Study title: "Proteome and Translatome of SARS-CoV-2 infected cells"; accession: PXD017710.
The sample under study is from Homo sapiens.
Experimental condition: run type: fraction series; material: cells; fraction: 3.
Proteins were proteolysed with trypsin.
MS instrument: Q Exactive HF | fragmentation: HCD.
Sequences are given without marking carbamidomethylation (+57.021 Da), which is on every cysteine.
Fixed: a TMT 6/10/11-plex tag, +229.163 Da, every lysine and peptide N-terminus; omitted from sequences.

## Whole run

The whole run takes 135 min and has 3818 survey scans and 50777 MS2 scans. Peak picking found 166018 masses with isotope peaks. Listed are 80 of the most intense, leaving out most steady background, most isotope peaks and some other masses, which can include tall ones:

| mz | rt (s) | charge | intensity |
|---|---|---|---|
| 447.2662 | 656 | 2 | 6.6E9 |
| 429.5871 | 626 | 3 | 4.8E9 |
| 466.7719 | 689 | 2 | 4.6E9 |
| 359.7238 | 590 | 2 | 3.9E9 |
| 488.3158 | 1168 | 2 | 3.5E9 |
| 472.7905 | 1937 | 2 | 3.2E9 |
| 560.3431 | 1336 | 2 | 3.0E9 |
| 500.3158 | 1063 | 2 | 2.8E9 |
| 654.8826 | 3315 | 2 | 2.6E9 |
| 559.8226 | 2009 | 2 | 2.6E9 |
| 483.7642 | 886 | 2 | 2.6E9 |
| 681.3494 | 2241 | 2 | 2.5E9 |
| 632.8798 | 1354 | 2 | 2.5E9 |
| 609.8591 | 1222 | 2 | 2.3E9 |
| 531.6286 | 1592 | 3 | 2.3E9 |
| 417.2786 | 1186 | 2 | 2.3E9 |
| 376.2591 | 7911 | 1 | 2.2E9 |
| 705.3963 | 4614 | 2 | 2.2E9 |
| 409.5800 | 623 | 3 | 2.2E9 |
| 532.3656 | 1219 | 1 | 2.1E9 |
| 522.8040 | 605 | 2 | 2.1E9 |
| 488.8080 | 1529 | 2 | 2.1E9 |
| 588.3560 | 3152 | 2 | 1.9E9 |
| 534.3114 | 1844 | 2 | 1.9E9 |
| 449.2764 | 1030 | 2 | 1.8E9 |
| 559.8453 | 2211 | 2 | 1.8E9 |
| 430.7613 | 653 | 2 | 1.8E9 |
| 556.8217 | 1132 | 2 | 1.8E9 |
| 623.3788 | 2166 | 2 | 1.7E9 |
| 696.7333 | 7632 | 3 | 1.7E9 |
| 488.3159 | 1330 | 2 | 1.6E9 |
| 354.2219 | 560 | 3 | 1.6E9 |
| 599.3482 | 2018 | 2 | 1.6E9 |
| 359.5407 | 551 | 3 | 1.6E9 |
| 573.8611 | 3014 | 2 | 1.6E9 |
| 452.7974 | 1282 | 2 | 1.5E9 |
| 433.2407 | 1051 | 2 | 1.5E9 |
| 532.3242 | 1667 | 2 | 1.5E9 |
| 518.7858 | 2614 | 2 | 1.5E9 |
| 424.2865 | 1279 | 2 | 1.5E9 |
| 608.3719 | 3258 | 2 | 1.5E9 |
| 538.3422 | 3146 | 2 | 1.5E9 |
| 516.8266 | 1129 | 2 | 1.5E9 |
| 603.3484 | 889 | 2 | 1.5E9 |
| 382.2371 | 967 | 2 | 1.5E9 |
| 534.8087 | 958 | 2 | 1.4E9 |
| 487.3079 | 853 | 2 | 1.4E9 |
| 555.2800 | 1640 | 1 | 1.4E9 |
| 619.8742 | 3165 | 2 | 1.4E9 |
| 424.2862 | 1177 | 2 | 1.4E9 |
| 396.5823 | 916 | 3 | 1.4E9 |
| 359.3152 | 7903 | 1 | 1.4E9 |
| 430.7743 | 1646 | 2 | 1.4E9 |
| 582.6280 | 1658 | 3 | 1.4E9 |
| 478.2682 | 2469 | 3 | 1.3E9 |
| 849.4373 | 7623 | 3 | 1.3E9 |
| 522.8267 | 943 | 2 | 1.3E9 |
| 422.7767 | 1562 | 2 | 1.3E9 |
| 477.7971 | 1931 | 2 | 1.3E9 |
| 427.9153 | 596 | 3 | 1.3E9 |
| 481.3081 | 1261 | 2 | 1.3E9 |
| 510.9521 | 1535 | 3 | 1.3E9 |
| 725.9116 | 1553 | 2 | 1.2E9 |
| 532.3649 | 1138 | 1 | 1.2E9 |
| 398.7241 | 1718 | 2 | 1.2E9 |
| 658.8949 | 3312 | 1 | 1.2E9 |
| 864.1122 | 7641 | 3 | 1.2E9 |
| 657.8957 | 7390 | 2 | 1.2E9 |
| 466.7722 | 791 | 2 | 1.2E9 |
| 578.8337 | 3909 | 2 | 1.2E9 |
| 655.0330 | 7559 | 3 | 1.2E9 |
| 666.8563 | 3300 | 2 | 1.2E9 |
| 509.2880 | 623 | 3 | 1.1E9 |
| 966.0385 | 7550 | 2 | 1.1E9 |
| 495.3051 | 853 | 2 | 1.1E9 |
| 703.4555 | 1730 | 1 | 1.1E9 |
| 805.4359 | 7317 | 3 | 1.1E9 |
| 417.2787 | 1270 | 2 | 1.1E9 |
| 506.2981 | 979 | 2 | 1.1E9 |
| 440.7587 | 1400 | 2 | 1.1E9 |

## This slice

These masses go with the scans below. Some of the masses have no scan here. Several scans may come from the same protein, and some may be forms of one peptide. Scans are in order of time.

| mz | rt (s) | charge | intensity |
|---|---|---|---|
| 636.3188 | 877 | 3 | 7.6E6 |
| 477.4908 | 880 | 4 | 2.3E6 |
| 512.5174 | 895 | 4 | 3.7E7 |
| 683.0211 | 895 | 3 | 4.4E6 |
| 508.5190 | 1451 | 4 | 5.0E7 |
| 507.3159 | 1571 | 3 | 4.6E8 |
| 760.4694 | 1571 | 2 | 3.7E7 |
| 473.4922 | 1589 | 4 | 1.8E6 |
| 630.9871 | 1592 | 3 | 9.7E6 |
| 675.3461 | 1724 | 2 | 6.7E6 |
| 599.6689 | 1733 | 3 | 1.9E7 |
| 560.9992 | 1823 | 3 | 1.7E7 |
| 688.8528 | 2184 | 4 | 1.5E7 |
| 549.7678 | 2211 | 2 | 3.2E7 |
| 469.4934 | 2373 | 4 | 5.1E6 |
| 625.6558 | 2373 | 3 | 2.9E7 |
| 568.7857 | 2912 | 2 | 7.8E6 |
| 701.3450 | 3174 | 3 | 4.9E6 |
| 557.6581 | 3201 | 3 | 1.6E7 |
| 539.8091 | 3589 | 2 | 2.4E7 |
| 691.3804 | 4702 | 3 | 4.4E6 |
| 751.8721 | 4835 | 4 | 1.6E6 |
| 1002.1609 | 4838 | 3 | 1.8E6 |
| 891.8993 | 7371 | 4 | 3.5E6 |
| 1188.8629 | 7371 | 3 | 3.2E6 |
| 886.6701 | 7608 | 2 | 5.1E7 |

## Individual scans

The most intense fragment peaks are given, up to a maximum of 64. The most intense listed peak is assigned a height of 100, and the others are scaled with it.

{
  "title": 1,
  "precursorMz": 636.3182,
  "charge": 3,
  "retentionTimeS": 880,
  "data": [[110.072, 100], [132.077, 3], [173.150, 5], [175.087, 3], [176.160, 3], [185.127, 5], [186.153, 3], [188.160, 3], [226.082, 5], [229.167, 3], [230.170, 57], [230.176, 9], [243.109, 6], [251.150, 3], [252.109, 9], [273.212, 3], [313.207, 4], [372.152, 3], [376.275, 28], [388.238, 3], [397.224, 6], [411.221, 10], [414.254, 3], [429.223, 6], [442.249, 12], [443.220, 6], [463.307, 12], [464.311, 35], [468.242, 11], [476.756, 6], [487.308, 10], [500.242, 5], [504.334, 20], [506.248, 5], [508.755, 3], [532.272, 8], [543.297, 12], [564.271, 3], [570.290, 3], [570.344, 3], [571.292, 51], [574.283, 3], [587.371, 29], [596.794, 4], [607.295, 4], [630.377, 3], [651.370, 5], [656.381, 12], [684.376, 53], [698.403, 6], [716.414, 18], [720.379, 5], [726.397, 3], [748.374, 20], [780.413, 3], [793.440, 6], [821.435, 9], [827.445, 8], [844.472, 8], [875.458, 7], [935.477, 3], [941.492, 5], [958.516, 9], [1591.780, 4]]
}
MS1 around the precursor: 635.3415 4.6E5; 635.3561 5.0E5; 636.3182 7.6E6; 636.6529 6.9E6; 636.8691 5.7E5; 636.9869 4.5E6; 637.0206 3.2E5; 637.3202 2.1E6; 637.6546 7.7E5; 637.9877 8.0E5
Possible peptides:
- M(ox)EELHNQEM(ox)QK, probability 99%
Protein: Splicing factor, proline- and glutamine-rich (SFPQ, P23246)
Fragment annotation: 110.072 = H immonium; 230.170 = tag ion; 684.376 = b4-CH4SO; 571.292 = b3-CH4SO; 587.371 = y3-CH4SO; 376.275 = y1; 748.374 = b4; 504.334 = y2; 716.414 = y4-CH4SO; 442.249 = b2-CH4SO; 487.308 = y2-NH3; 958.516 = y6-CH4SO; 821.435 = b5-CH4SO; 844.472 = y5-CH4SO; 443.220 = b5++; 500.242 = b6++; 506.248 = b2; 720.379 = a4; 651.370 = y3; 607.295 = a3; 935.477 = b6-CH4SO; 780.413 = y4; 564.271 = b7++; 372.152 = int(NQE)

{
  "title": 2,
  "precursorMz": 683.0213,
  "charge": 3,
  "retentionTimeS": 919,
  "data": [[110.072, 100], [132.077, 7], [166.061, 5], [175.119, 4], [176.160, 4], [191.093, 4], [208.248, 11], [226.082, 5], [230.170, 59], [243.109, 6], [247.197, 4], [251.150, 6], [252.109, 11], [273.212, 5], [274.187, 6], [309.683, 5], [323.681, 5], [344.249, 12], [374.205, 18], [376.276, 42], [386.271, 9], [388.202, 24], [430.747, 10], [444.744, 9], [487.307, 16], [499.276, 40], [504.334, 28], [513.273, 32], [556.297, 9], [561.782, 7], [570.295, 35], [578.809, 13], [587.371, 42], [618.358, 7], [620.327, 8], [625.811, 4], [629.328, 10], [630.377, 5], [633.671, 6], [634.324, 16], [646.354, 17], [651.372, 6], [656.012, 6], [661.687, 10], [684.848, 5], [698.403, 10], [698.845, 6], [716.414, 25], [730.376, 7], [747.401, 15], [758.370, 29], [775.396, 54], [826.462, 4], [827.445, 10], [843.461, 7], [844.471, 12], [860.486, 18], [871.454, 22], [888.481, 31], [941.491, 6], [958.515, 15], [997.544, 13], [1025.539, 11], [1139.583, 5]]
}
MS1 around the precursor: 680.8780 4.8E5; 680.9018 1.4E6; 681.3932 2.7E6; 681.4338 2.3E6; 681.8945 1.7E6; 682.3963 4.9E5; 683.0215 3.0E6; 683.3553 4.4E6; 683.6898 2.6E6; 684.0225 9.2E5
Relative to scan 1, the neutral mass is about 140.11 Da heavier. The peaks in common include that scan's y1, y2 and y3. Moved by the same mass, divided by the ion's charge: scan 1's b2 to 646.354 (b3 here), b4 to 888.481 (b5 here), b5++ to 513.273 (b6++ here), b6++ to 570.295 (b7++ here), b7++ to 634.324 (b8++ here).
Possible peptides:
- RMEELHNQEM(ox)QK, probability 99%
Protein: Splicing factor, proline- and glutamine-rich (SFPQ, P23246)
Fragment annotation: 110.072 = H immonium; 230.170 = tag ion; 775.396 = b4; 587.371 = y3-CH4SO; 376.276 = y1; 570.295 = b7++; 513.273 = b6++; 888.481 = b5; 758.370 = b4-NH3; 504.334 = y2; 716.414 = y4-CH4SO; 388.202 = b4++; 871.454 = b5-NH3; 860.486 = a5; 646.354 = b3; 634.324 = b8++; 487.307 = y2-NH3; 747.401 = a4; 958.515 = y6-CH4SO; 997.544 = a6; 844.471 = y5-CH4SO; 252.109 = int(HN); 1025.539 = b6; 629.328 = b3-NH3; 661.687 = p-CH4SO+++; 386.271 = b1; 444.744 = b5++; 561.782 = b7-NH3++; 618.358 = a3; 651.372 = y3; 251.150 = int(LH); 243.109 = int(NQ); 698.845 = b9++; 1139.583 = b7; 323.681 = b3++; 625.811 = b8-NH3++

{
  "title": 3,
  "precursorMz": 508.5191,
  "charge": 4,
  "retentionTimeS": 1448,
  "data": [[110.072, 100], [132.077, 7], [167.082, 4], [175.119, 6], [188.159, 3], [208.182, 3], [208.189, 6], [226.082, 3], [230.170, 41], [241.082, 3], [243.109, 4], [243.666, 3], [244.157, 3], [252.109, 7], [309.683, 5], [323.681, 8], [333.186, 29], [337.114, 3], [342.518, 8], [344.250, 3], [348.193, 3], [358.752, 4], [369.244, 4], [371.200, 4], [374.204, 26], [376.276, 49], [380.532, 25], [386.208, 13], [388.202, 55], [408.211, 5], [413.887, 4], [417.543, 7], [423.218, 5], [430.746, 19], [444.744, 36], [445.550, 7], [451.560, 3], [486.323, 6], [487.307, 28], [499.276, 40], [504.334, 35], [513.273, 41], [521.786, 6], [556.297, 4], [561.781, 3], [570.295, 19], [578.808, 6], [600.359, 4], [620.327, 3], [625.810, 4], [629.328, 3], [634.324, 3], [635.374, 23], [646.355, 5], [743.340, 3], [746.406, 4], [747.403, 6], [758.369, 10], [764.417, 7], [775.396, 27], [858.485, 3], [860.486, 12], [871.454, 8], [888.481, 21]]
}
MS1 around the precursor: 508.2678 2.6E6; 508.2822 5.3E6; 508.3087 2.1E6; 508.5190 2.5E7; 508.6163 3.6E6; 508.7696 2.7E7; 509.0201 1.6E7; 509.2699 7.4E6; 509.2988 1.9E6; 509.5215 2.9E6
Relative to scan 2, this peptide measures about 15.99 Da lighter. Recurring here: that scan's b4++, b5, b5++, b6++, b7++, b8++, y1 and y2. Shifted by that mass: scan 2's y3 to 635.374.
Possible peptides:
- RMEELHNQEMQK, probability 99%
Protein: Splicing factor, proline- and glutamine-rich (SFPQ, P23246)
Fragment annotation: 110.072 = H immonium; 388.202 = b4++; 376.276 = y1; 230.170 = tag ion; 513.273 = b6++; 444.744 = b5++; 504.334 = y2; 487.307 = y2-NH3; 775.396 = b4; 380.532 = b7+++; 635.374 = y3; 888.481 = b5; 570.295 = b7++; 860.486 = a5; 758.369 = b4-NH3; 342.518 = b6+++; 871.454 = b5-NH3; 323.681 = b3++; 764.417 = y4; 252.109 = int(HN); 747.403 = a4; 486.323 = y2-H2O; 423.218 = b8+++; 646.355 = b3; 243.109 = int(NQ); 746.406 = y4-H2O; 625.810 = b8-NH3++; 561.781 = b7-NH3++; 634.324 = b8++; 244.157 = y2-NH3++; 620.327 = y8-NH3++; 629.328 = b3-NH3

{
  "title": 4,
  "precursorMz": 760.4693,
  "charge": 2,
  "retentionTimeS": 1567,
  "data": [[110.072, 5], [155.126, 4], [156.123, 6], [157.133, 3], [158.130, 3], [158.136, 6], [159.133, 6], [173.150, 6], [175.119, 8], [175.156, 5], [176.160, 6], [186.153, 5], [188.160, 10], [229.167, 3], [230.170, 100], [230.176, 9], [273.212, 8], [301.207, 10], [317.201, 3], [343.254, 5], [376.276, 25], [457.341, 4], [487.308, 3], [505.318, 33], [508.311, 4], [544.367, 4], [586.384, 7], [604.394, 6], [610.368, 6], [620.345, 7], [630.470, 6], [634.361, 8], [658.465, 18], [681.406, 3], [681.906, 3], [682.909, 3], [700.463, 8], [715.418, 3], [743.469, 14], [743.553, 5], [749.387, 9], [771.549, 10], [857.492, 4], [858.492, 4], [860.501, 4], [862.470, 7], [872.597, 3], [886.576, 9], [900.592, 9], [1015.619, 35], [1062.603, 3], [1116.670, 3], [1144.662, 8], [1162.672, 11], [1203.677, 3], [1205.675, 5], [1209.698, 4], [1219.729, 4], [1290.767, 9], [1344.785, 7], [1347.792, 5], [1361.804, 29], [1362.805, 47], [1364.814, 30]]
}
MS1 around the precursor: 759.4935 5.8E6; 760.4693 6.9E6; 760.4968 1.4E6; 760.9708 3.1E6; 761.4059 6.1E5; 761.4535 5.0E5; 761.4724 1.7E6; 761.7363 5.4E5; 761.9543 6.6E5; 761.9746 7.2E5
Possible peptides:
- AKIEDEK, probability 98%
Protein: Nucleosome assembly protein 1-like 1 (NAP1L1, P55209)
Fragment annotation: 230.170 = tag ion; 1015.619 = b5; 505.318 = y2; 376.276 = y1; 658.465 = b2; 301.207 = b1; 771.549 = b3; 900.592 = b4; 749.387 = y4; 1144.662 = b6; 273.212 = a1; 862.470 = y5; 620.345 = y3; 610.368 = y6++; 630.470 = a2; 743.553 = a3; 1219.729 = y6; 508.311 = b5++; 872.597 = a4; 715.418 = int(KIED); 1116.670 = a6; 487.308 = y2-H2O

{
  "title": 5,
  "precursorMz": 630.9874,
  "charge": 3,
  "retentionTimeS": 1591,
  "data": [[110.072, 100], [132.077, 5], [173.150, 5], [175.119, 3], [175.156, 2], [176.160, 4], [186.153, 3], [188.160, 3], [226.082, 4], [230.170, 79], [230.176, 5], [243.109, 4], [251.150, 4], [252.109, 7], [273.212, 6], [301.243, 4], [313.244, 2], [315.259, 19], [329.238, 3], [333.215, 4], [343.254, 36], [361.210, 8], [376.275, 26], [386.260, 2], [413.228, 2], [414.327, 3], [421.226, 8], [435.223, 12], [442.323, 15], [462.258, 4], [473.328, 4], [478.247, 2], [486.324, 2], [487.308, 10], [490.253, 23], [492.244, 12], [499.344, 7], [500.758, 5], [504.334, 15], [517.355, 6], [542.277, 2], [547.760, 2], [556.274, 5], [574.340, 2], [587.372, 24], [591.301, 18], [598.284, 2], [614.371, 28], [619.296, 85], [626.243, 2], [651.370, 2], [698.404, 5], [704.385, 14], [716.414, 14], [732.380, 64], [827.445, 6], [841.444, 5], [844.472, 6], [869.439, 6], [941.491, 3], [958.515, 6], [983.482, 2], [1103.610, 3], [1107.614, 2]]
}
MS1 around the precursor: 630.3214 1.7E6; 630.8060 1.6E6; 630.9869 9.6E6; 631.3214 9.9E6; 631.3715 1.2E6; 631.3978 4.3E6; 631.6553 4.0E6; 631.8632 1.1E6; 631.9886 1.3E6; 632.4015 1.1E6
Compared with scan 1, the neutral mass is about 15.99 Da lighter. Shared peaks include that scan's y1, y2 and y3. Shifted by that mass, divided by the ion's charge: scan 1's b2 to 490.253, b4 to 732.380, b5++ to 435.223, b6++ to 492.244, b7++ to 556.274.
Possible peptides:
- MEELHNQEM(ox)QK, probability 99%
Protein: Splicing factor, proline- and glutamine-rich (SFPQ, P23246)
Fragment annotation: 110.072 = H immonium; 619.296 = b3; 230.170 = tag ion; 732.380 = b4; 376.275 = y1; 587.372 = y3-CH4SO; 490.253 = b2; 591.301 = a3; 504.334 = y2; 716.414 = y4-CH4SO; 704.385 = a4; 435.223 = b5++; 492.244 = b6++; 487.308 = y2-NH3; 361.210 = b1; 252.109 = int(HN); 869.439 = b5; 958.515 = y6-CH4SO; 844.472 = y5-CH4SO; 841.444 = a5; 556.274 = b7++; 462.258 = a2; 243.109 = int(NQ); 333.215 = a1; 251.150 = int(LH); 651.370 = y3; 547.760 = b7-NH3++; 983.482 = b6; 486.324 = y2-H2O

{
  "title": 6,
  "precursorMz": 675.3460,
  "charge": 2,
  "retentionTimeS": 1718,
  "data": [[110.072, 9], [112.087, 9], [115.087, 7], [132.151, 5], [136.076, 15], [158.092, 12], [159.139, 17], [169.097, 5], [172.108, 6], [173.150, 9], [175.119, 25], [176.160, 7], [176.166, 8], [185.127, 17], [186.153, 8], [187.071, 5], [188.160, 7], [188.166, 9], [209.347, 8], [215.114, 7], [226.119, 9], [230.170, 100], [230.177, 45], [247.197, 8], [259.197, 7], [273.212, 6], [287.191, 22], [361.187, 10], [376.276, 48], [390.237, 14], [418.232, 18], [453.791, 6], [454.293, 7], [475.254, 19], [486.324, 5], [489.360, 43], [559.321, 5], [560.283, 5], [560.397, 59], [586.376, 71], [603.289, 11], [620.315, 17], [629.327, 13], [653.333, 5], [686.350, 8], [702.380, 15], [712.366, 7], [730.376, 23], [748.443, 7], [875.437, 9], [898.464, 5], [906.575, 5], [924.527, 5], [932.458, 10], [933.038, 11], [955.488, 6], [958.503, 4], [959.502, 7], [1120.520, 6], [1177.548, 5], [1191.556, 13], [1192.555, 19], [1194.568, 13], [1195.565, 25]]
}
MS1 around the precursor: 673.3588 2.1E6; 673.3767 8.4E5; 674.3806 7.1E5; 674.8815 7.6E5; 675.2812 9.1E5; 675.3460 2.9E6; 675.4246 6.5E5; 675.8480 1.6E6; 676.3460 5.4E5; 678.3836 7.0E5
Possible peptides:
- GMGPGTPAGYGR, probability 99%
Protein: Splicing factor, proline- and glutamine-rich (SFPQ, P23246)
Fragment annotation: 230.170 = tag ion; 175.119 = y1; 730.376 = b6; 287.191 = b1; 475.254 = b3; 418.232 = b2; 620.315 = y6; 702.380 = a6; 136.076 = Y immonium; 390.237 = a2; 629.327 = b5; 158.092 = y1-NH3; 603.289 = y6-NH3; 361.187 = y7++; 932.458 = y10; 226.119 = int(PAG); 875.437 = y9; 112.087 = R-NH3 immonium; 712.366 = b6-H2O; 215.114 = y2-NH3; 259.197 = a1; 955.488 = b9; 898.464 = b8

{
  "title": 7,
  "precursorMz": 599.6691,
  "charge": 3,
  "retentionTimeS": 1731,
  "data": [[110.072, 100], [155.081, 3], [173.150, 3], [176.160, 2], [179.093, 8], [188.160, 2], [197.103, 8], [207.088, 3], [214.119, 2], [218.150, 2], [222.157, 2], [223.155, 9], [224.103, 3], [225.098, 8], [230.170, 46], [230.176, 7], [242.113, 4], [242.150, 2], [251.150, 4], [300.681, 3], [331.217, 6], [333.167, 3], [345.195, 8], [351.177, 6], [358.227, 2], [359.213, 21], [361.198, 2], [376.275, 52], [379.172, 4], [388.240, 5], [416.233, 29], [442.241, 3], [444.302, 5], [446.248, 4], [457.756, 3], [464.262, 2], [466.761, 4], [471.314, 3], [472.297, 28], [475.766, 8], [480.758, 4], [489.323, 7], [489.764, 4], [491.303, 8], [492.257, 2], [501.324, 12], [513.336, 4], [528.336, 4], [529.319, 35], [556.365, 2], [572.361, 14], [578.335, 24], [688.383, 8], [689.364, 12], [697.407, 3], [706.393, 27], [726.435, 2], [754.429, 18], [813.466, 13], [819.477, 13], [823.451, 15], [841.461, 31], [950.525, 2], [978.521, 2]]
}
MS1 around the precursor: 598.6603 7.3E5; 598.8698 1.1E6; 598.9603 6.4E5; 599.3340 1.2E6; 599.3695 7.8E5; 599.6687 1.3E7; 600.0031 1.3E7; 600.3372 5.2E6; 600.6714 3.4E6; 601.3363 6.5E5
Possible peptides:
- ELQPGSHIQSDK, probability 99%
Protein: Choline dehydrogenase, mitochondrial (CHDH, Q8NE62)
Fragment annotation: 110.072 = H immonium; 376.275 = y1; 230.170 = tag ion; 841.461 = b6; 472.297 = b2; 706.393 = y4; 578.335 = y3; 359.213 = b1; 754.429 = b5; 823.451 = b6-H2O; 572.361 = a3; 819.477 = y5; 813.466 = a6; 689.364 = y4-NH3; 223.155 = int(HI-CO); 197.103 = int(SH-CO); 225.098 = int(SH); 491.303 = y2; 688.383 = y4-H2O; 331.217 = a1; 444.302 = a2; 489.764 = b7++; 480.758 = b7-H2O++; 242.113 = int(PGS); 379.172 = int(PGSH); 251.150 = int(HI); 224.103 = int(PGS-H2O); 155.081 = int(PG); 697.407 = b4; 207.088 = int(SH-H2O); 950.525 = a7; 242.150 = int(LQ); 978.521 = b7; 492.257 = int(PGSHI); 726.435 = a5

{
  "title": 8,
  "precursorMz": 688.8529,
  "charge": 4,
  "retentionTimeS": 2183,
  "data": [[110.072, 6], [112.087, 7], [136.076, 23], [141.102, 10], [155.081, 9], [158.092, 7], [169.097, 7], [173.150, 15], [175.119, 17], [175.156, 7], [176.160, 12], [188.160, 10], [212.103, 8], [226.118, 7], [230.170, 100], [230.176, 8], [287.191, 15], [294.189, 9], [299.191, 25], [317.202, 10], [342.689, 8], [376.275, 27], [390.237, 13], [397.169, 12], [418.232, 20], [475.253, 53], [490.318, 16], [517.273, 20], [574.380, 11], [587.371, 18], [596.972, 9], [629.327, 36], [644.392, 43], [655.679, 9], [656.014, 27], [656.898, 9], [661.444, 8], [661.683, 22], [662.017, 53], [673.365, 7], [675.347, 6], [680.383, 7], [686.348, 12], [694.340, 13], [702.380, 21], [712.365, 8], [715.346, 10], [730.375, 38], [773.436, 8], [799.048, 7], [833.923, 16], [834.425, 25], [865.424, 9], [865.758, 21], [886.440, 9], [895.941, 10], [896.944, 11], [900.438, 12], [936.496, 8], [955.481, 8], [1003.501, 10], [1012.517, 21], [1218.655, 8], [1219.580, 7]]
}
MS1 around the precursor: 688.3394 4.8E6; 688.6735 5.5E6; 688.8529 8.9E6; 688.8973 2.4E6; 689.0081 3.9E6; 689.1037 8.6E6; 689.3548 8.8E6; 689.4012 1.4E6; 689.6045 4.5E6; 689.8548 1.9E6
Possible peptides:
- GMGPGTPAGYGR(me)GREEYEGPNK, probability 40%
- GMGPGTPAGYGRGR(me)EEYEGPNK, probability 40%
Same sequence; the site is what is uncertain.
Protein: Splicing factor, proline- and glutamine-rich (SFPQ, P23246), if the peptide is right
Fragment annotation for the first candidate: 230.170 = tag ion; 475.253 = b3; 644.392 = y4; 730.375 = b6; 629.327 = b5; 376.275 = y1; 136.076 = Y immonium; 702.380 = a6; 418.232 = b2; 587.371 = y3; 490.318 = y2; 287.191 = b1; 390.237 = a2; 900.438 = b16-NH3++; 1003.501 = y16-NH3++; 294.189 = y3++; 773.436 = y5; 936.496 = y6; 212.103 = int(GPG); 712.365 = b6-H2O; 955.481 = b9; 226.118 = int(PAG); 112.087 = R-NH3 immonium

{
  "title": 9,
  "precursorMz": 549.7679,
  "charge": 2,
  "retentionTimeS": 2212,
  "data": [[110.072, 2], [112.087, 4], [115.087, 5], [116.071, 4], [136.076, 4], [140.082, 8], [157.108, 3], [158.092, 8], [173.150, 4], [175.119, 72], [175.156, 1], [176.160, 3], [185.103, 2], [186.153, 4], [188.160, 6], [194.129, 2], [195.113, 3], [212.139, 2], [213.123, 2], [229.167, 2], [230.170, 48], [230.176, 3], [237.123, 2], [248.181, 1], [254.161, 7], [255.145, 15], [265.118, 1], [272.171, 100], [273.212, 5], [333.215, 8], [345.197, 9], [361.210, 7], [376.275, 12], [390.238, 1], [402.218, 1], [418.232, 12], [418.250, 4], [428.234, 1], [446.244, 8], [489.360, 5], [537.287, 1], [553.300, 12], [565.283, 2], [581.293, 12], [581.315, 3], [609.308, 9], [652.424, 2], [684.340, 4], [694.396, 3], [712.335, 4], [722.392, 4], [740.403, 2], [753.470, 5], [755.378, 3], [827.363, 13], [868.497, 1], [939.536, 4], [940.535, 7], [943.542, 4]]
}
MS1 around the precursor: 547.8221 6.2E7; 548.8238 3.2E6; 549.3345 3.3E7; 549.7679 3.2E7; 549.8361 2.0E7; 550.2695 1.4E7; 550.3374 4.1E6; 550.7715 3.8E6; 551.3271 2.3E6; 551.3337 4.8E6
Possible peptides:
- MGYMDPR, probability 99%
Protein: Splicing factor, proline- and glutamine-rich (SFPQ, P23246)
Fragment annotation: 272.171 = y2; 175.119 = y1; 230.170 = tag ion; 255.145 = y2-NH3; 827.363 = b5; 581.293 = b3; 553.300 = a3; 418.232 = b2; 158.092 = y1-NH3; 333.215 = a1; 361.210 = b1; 254.161 = y2-H2O; 712.335 = b4; 112.087 = R-NH3 immonium; 684.340 = a4; 136.076 = Y immonium; 157.108 = y1-H2O; 390.238 = a2

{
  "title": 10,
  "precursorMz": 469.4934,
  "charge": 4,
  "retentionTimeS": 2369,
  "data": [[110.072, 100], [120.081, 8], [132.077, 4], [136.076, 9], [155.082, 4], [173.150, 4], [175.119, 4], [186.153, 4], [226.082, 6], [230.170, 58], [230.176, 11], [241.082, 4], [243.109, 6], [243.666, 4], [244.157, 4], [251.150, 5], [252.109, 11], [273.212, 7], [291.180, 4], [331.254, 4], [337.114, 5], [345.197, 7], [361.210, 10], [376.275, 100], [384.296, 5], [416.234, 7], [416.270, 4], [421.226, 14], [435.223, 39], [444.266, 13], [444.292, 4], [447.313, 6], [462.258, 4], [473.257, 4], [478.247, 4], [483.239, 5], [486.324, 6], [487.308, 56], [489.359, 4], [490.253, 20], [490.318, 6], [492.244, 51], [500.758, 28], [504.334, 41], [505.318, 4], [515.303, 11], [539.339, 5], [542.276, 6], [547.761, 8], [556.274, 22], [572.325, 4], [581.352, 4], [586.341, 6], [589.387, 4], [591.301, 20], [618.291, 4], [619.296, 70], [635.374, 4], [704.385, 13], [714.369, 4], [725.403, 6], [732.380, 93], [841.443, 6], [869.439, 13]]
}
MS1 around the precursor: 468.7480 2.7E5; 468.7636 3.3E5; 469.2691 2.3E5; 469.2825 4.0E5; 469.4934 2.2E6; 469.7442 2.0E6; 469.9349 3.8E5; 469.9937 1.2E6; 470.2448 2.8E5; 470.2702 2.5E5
Relative to scan 5, the neutral mass is about 16.00 Da lighter. The peaks in common include scan 5's b3, b4, b5, b5++, b6++, b7++, y1 and y2. Moved by the same mass: that scan's y3 to 635.374.
Possible peptides:
- MEELHNQEMQK, probability 99%
Protein: Splicing factor, proline- and glutamine-rich (SFPQ, P23246)
Fragment annotation: 110.072 = H immonium; 376.275 = y1; 732.380 = b4; 619.296 = b3; 230.170 = tag ion; 487.308 = y2-NH3; 492.244 = b6++; 504.334 = y2; 435.223 = b5++; 556.274 = b7++; 591.301 = a3; 490.253 = b2; 704.385 = a4; 869.439 = b5; 252.109 = int(HN); 361.210 = b1; 547.761 = b7-NH3++; 243.109 = int(NQ); 486.324 = y2-H2O; 841.443 = a5; 251.150 = int(LH); 483.239 = b6-H2O++; 635.374 = y3; 244.157 = y2-NH3++; 462.258 = a2; 714.369 = b4-H2O

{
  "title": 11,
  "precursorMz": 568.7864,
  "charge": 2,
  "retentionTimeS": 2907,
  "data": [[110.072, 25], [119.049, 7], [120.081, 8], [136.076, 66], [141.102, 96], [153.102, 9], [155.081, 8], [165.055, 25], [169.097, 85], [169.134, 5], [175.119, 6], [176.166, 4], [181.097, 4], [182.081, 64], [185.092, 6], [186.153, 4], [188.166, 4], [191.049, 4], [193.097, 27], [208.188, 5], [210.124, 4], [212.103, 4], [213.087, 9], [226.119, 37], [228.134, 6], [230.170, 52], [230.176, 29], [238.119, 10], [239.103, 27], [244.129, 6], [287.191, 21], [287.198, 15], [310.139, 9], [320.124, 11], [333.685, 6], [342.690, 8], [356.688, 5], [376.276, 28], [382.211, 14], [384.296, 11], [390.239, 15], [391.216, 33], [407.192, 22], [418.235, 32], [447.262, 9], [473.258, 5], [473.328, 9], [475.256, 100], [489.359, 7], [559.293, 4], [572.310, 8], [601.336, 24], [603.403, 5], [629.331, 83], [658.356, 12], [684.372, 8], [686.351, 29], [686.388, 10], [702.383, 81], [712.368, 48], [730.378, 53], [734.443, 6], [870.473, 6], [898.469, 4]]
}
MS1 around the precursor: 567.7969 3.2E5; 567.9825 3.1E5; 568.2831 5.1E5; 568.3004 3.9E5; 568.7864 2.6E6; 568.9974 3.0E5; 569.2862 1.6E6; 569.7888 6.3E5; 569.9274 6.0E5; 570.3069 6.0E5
Against scan 6, this peptide measures about 213.12 Da lighter. Shared peaks include that scan's b1, b2, b3, b5, b6 and b8. Moved by the same mass: scan 6's y6 to 407.192 (y4 here).
Possible peptides:
- GMGPGTPAGY, probability 99%
Protein: Splicing factor, proline- and glutamine-rich (SFPQ, P23246)
Fragment annotation: 475.256 = b3; 141.102 = int(PA-CO); 169.097 = int(PA); 629.331 = b5; 702.383 = a6; 136.076 = Y immonium; 182.081 = y1; 730.378 = b6; 230.170 = tag ion; 712.368 = b6-H2O; 226.119 = int(PAG); 418.235 = b2; 239.103 = y2; 601.336 = a5; 407.192 = y4; 287.191 = b1; 390.239 = a2; 310.139 = y3; 447.262 = a3; 572.310 = b4; 155.081 = int(GP); 870.473 = a8; 898.469 = b8; 212.103 = int(GPG)

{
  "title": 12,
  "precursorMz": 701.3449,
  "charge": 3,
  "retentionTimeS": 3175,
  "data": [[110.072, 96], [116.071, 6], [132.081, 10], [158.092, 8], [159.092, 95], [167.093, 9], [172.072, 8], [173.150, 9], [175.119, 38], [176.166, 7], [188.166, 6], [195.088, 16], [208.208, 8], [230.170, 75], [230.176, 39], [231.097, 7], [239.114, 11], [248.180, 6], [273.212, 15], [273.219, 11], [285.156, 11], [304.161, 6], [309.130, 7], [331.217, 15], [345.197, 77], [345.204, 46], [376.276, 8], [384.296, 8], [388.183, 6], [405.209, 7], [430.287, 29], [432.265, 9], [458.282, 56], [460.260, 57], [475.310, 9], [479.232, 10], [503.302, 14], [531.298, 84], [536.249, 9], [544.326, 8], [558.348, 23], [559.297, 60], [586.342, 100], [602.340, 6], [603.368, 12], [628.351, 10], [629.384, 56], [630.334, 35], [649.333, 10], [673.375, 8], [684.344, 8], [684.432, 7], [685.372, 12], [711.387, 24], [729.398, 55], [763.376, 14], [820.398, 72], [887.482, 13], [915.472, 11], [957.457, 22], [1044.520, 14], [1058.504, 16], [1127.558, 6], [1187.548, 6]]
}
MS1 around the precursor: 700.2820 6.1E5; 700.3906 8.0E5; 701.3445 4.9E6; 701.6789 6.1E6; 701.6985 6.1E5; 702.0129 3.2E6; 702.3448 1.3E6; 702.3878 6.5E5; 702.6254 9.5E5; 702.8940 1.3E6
Possible peptides:
- TEAPTWETHGNLMTER, probability 99%
Protein: Nucleoporin NUP188 (NUP188, Q5SRE5)
Fragment annotation: 110.072 = H immonium; 159.092 = W immonium; 531.298 = b3; 230.170 = tag ion; 820.398 = y7; 460.260 = b2; 729.398 = b5; 175.119 = y1; 711.387 = b5-H2O; 957.457 = y8; 195.088 = int(HG); 1058.504 = y9; 331.217 = b1; 763.376 = y6; 503.302 = a3; 1044.520 = b7; 887.482 = a6; 285.156 = int(GNL); 915.472 = b6; 239.114 = int(TH); 628.351 = b4; 649.333 = y5; 479.232 = y8++; 167.093 = int(HG-CO); 536.249 = y4; 432.265 = a2; 172.072 = int(GN); 158.092 = y1-NH3; 405.209 = y3; 231.097 = int(ET); 309.130 = int(HGN); 1187.548 = y10; 1127.558 = b8-H2O; 304.161 = y2; 388.183 = y3-NH3

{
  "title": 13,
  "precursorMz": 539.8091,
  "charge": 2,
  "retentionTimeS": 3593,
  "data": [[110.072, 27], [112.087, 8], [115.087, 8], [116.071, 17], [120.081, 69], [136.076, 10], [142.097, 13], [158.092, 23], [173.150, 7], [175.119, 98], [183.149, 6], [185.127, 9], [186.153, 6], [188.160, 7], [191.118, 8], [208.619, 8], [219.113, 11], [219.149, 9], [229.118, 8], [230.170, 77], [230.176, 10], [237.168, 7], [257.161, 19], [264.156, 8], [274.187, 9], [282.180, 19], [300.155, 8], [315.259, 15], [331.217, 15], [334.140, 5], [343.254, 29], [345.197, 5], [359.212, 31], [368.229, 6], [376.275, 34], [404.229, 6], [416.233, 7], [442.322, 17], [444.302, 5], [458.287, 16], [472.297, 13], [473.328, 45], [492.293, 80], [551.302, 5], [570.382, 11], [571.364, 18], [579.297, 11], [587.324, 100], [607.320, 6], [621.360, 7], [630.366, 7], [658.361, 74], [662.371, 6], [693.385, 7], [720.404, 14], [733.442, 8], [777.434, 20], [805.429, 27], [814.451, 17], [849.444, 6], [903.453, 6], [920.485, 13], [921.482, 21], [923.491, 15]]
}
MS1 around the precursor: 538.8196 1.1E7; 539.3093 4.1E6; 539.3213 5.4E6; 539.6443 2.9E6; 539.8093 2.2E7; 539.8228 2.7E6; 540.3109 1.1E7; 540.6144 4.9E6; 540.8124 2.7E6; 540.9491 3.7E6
Possible peptides:
- EIDAFVR, probability 99%
Protein: Choline dehydrogenase, mitochondrial (CHDH, Q8NE62)
Fragment annotation: 587.324 = b3; 175.119 = y1; 492.293 = y4; 230.170 = tag ion; 658.361 = b4; 120.081 = F immonium; 359.212 = b1; 805.429 = b5; 158.092 = y1-NH3; 777.434 = a5; 257.161 = y2-NH3; 331.217 = a1; 720.404 = y6; 472.297 = b2; 219.113 = int(AF); 274.187 = y2; 300.155 = int(IDA); 191.118 = int(AF-CO); 112.087 = R-NH3 immonium; 229.118 = int(ID); 630.366 = a4; 404.229 = y3-NH3; 607.320 = y5; 444.302 = a2; 334.140 = int(DAF)

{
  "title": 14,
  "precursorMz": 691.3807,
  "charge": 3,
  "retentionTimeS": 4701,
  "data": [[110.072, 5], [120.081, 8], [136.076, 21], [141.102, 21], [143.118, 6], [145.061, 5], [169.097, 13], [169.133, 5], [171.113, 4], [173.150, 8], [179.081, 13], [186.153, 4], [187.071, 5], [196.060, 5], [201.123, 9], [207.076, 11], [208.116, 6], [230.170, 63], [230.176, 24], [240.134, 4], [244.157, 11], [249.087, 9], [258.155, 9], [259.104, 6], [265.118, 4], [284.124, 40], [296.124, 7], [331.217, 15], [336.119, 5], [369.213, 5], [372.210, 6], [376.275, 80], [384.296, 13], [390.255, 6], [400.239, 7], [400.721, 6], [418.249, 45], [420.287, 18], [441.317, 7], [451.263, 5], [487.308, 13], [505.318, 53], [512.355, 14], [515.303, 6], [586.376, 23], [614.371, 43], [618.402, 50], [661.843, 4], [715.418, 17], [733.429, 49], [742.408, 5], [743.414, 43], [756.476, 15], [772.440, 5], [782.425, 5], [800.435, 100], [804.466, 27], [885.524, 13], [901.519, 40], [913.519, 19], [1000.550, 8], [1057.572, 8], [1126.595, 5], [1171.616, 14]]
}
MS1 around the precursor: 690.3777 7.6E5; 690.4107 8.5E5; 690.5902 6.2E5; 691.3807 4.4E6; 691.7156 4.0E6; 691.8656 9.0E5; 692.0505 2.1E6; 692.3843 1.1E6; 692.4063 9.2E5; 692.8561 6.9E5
Possible peptides:
- TSPVEGLSGNPADLEK, probability 99%
Protein: Plasma membrane calcium-transporting ATPase 4 (ATP2B4, P23634)
Fragment annotation: 800.435 = b6; 376.275 = y1; 230.170 = tag ion; 505.318 = y2; 618.402 = y3; 733.429 = y4; 418.249 = b2; 614.371 = b4; 743.414 = b5; 901.519 = y6; 284.124 = int(PAD); 804.466 = y5; 586.376 = a4; 141.102 = int(PA-CO); 913.519 = b7; 715.418 = y4-H2O; 331.217 = b1; 1171.616 = b10; 169.097 = int(PA); 885.524 = a7; 487.308 = a3; 244.157 = y2-H2O++; 201.123 = int(LS); 1000.550 = b8; 1057.572 = b9; 400.239 = b2-H2O; 390.255 = a2; 259.104 = int(SGN); 143.118 = int(GL-CO); 515.303 = b3; 187.071 = int(EG); 451.263 = y6++; 772.440 = a6; 782.425 = b6-H2O; 145.061 = int(SG); 171.113 = int(GL)

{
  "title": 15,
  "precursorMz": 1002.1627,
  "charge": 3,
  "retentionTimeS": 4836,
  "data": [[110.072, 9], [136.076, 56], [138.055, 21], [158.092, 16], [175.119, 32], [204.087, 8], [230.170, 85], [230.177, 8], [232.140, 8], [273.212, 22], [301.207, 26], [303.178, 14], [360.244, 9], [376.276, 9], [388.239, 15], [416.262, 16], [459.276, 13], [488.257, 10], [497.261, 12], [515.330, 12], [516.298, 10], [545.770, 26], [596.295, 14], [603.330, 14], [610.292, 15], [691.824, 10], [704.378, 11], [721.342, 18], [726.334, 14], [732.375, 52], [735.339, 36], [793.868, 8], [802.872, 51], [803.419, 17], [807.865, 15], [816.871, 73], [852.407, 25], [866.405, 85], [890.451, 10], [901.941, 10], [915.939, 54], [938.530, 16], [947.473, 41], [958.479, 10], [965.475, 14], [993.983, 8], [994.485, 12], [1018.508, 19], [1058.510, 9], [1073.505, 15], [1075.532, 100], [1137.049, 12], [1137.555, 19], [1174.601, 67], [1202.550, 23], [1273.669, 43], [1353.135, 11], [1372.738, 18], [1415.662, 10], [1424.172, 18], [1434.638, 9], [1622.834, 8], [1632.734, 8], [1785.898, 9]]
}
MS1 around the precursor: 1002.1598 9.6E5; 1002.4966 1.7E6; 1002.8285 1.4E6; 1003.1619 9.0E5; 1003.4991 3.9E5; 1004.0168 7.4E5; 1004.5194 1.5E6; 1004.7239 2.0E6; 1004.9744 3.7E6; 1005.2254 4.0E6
Possible peptides:
- ASAGSESRDEYSYVVVGAGSAGCVLAGR, probability 99%
Protein: Choline dehydrogenase, mitochondrial (CHDH, Q8NE62)
Fragment annotation: 1075.532 = y12; 230.170 = tag ion; 866.405 = b14++; 816.871 = b13++; 1174.601 = y13; 136.076 = Y immonium; 915.939 = b15++; 732.375 = b6; 1273.669 = y14; 947.473 = y10; 735.339 = b12++; 175.119 = y1; 545.770 = b9++; 301.207 = b1; 1202.550 = b10-NH3; 273.212 = a1; 1137.555 = b21++ iso1; 1018.508 = y11; 1372.738 = y15; 803.419 = y8; 158.092 = y1-NH3; 416.262 = y4; 807.865 = b13-H2O++; 388.239 = b2; 610.292 = b10++; 1073.505 = b9-NH3; 965.475 = b16++; 303.178 = y3; 726.334 = b12-H2O++; 603.330 = b5; 459.276 = b3; 1137.049 = b21++; 994.485 = b17++ iso1; 515.330 = y5; 704.378 = a6; 958.479 = b8-NH3; 488.257 = b8++; 691.824 = b11++; 890.451 = y9; 516.298 = b4; 1785.898 = y18; 1058.510 = y12-NH3; 360.244 = a2; 232.140 = y2; 1632.734 = b13; 993.983 = b17++; 1622.834 = y17

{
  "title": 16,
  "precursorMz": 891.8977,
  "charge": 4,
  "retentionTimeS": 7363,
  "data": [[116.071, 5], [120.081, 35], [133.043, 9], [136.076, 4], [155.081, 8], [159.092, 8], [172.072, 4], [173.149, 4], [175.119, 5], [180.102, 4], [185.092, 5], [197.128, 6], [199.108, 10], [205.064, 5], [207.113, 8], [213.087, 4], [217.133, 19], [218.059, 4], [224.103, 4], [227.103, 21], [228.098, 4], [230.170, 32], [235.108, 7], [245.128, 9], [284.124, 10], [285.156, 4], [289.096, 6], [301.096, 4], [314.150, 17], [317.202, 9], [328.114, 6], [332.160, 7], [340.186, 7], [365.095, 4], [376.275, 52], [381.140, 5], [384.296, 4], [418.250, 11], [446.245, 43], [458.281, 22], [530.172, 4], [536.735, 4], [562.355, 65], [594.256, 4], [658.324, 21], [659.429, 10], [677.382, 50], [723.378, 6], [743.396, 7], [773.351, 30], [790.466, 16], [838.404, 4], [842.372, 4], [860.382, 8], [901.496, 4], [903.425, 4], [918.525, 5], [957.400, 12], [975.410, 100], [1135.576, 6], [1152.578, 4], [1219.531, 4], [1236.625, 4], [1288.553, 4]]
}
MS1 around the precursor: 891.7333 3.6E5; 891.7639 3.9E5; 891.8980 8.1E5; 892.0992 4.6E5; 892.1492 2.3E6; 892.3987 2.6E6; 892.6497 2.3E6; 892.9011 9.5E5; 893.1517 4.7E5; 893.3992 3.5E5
Possible peptides:
- SEPDDSDPFSFDGPEIM(ox)GCTGCQIDWK, probability 99%
Protein: Nucleosome assembly protein 1-like 1 (NAP1L1, P55209)
Fragment annotation: 975.410 = b7; 562.355 = y2; 376.275 = y1; 677.382 = y3; 446.245 = b2; 120.081 = F immonium; 230.170 = tag ion; 773.351 = b5; 658.324 = b4; 227.103 = int(EP); 217.133 = int(PF-CO); 314.150 = int(PFS-H2O); 790.466 = y4; 957.400 = b7-H2O; 418.250 = a2; 284.124 = int(GPE); 199.108 = int(EP-CO); 317.202 = b1; 245.128 = int(PF); 133.043 = C(cam) immonium; 155.081 = int(GP); 207.113 = int(FS-CO); 159.092 = W immonium; 860.382 = b6; 235.108 = int(FS); 332.160 = int(PFS); 340.186 = int(PEI); 328.114 = int(PDD); 1135.576 = y7; 289.096 = int(CQ); 918.525 = y5; 205.064 = int(M(ox)G); 185.092 = int(PD-CO); 218.059 = int(GC); 901.496 = y5-NH3; 213.087 = int(PD); 530.172 = int(PDDSD); 594.256 = int(PFSFD); 1219.531 = b9; 1236.625 = y8; 842.372 = b6-H2O; 1288.553 = b10-H2O; 365.095 = int(M(ox)GC)

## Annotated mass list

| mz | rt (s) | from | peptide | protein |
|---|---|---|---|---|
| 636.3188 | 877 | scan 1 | M(ox)EELHNQEM(ox)QK | SFPQ |
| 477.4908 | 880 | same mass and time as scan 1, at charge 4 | M(ox)EELHNQEM(ox)QK | SFPQ |
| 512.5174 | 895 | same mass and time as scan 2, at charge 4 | RMEELHNQEM(ox)QK | SFPQ |
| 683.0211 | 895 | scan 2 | RMEELHNQEM(ox)QK | SFPQ |
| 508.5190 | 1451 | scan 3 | RMEELHNQEMQK | SFPQ |
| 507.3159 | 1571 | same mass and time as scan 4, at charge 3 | AKIEDEK | NAP1L1 |
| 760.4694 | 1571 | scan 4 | AKIEDEK | NAP1L1 |
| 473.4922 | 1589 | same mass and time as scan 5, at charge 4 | MEELHNQEM(ox)QK | SFPQ |
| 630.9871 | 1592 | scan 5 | MEELHNQEM(ox)QK | SFPQ |
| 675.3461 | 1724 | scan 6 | GMGPGTPAGYGR | SFPQ |
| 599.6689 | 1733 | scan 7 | ELQPGSHIQSDK | CHDH |
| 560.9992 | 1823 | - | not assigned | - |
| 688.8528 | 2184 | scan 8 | GMGPGTPAGYGR(me)GREEYEGPNK (only a guess) | SFPQ, if the peptide is right |
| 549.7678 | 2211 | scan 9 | MGYMDPR | SFPQ |
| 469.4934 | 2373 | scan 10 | MEELHNQEMQK | SFPQ |
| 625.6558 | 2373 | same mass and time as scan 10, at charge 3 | MEELHNQEMQK | SFPQ |
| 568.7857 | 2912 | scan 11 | GMGPGTPAGY | SFPQ |
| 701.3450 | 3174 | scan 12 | TEAPTWETHGNLMTER | NUP188 |
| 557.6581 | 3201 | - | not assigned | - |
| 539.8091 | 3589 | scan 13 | EIDAFVR | CHDH |
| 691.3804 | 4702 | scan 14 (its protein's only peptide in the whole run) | TSPVEGLSGNPADLEK | ATP2B4 (rests on one peptide) |
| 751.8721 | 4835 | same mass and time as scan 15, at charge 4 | ASAGSESRDEYSYVVVGAGSAGCVLAGR | CHDH |
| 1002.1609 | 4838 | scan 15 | ASAGSESRDEYSYVVVGAGSAGCVLAGR | CHDH |
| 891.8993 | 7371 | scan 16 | SEPDDSDPFSFDGPEIM(ox)GCTGCQIDWK | NAP1L1 |
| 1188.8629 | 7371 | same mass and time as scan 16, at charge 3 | SEPDDSDPFSFDGPEIM(ox)GCTGCQIDWK | NAP1L1 |
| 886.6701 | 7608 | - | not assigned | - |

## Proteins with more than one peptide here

- Scans 1, 2, 3, 5, 6, 9, 10 and 11: 5 peptides of Splicing factor, proline- and glutamine-rich (SFPQ, P23246). These scans cover residues 548-559, 600-606 and 682-693 of its 707 residues. Scan 8 may belong here too.
- Scans 4 and 16: 2 peptides of Nucleosome assembly protein 1-like 1 (NAP1L1, P55209). These scans cover residues 150-156 and 237-263 of its 391 residues.
- Scans 7, 13 and 15: 3 peptides of Choline dehydrogenase, mitochondrial (CHDH, Q8NE62). These scans cover residues 31-58 and 485-503 of its 594 residues.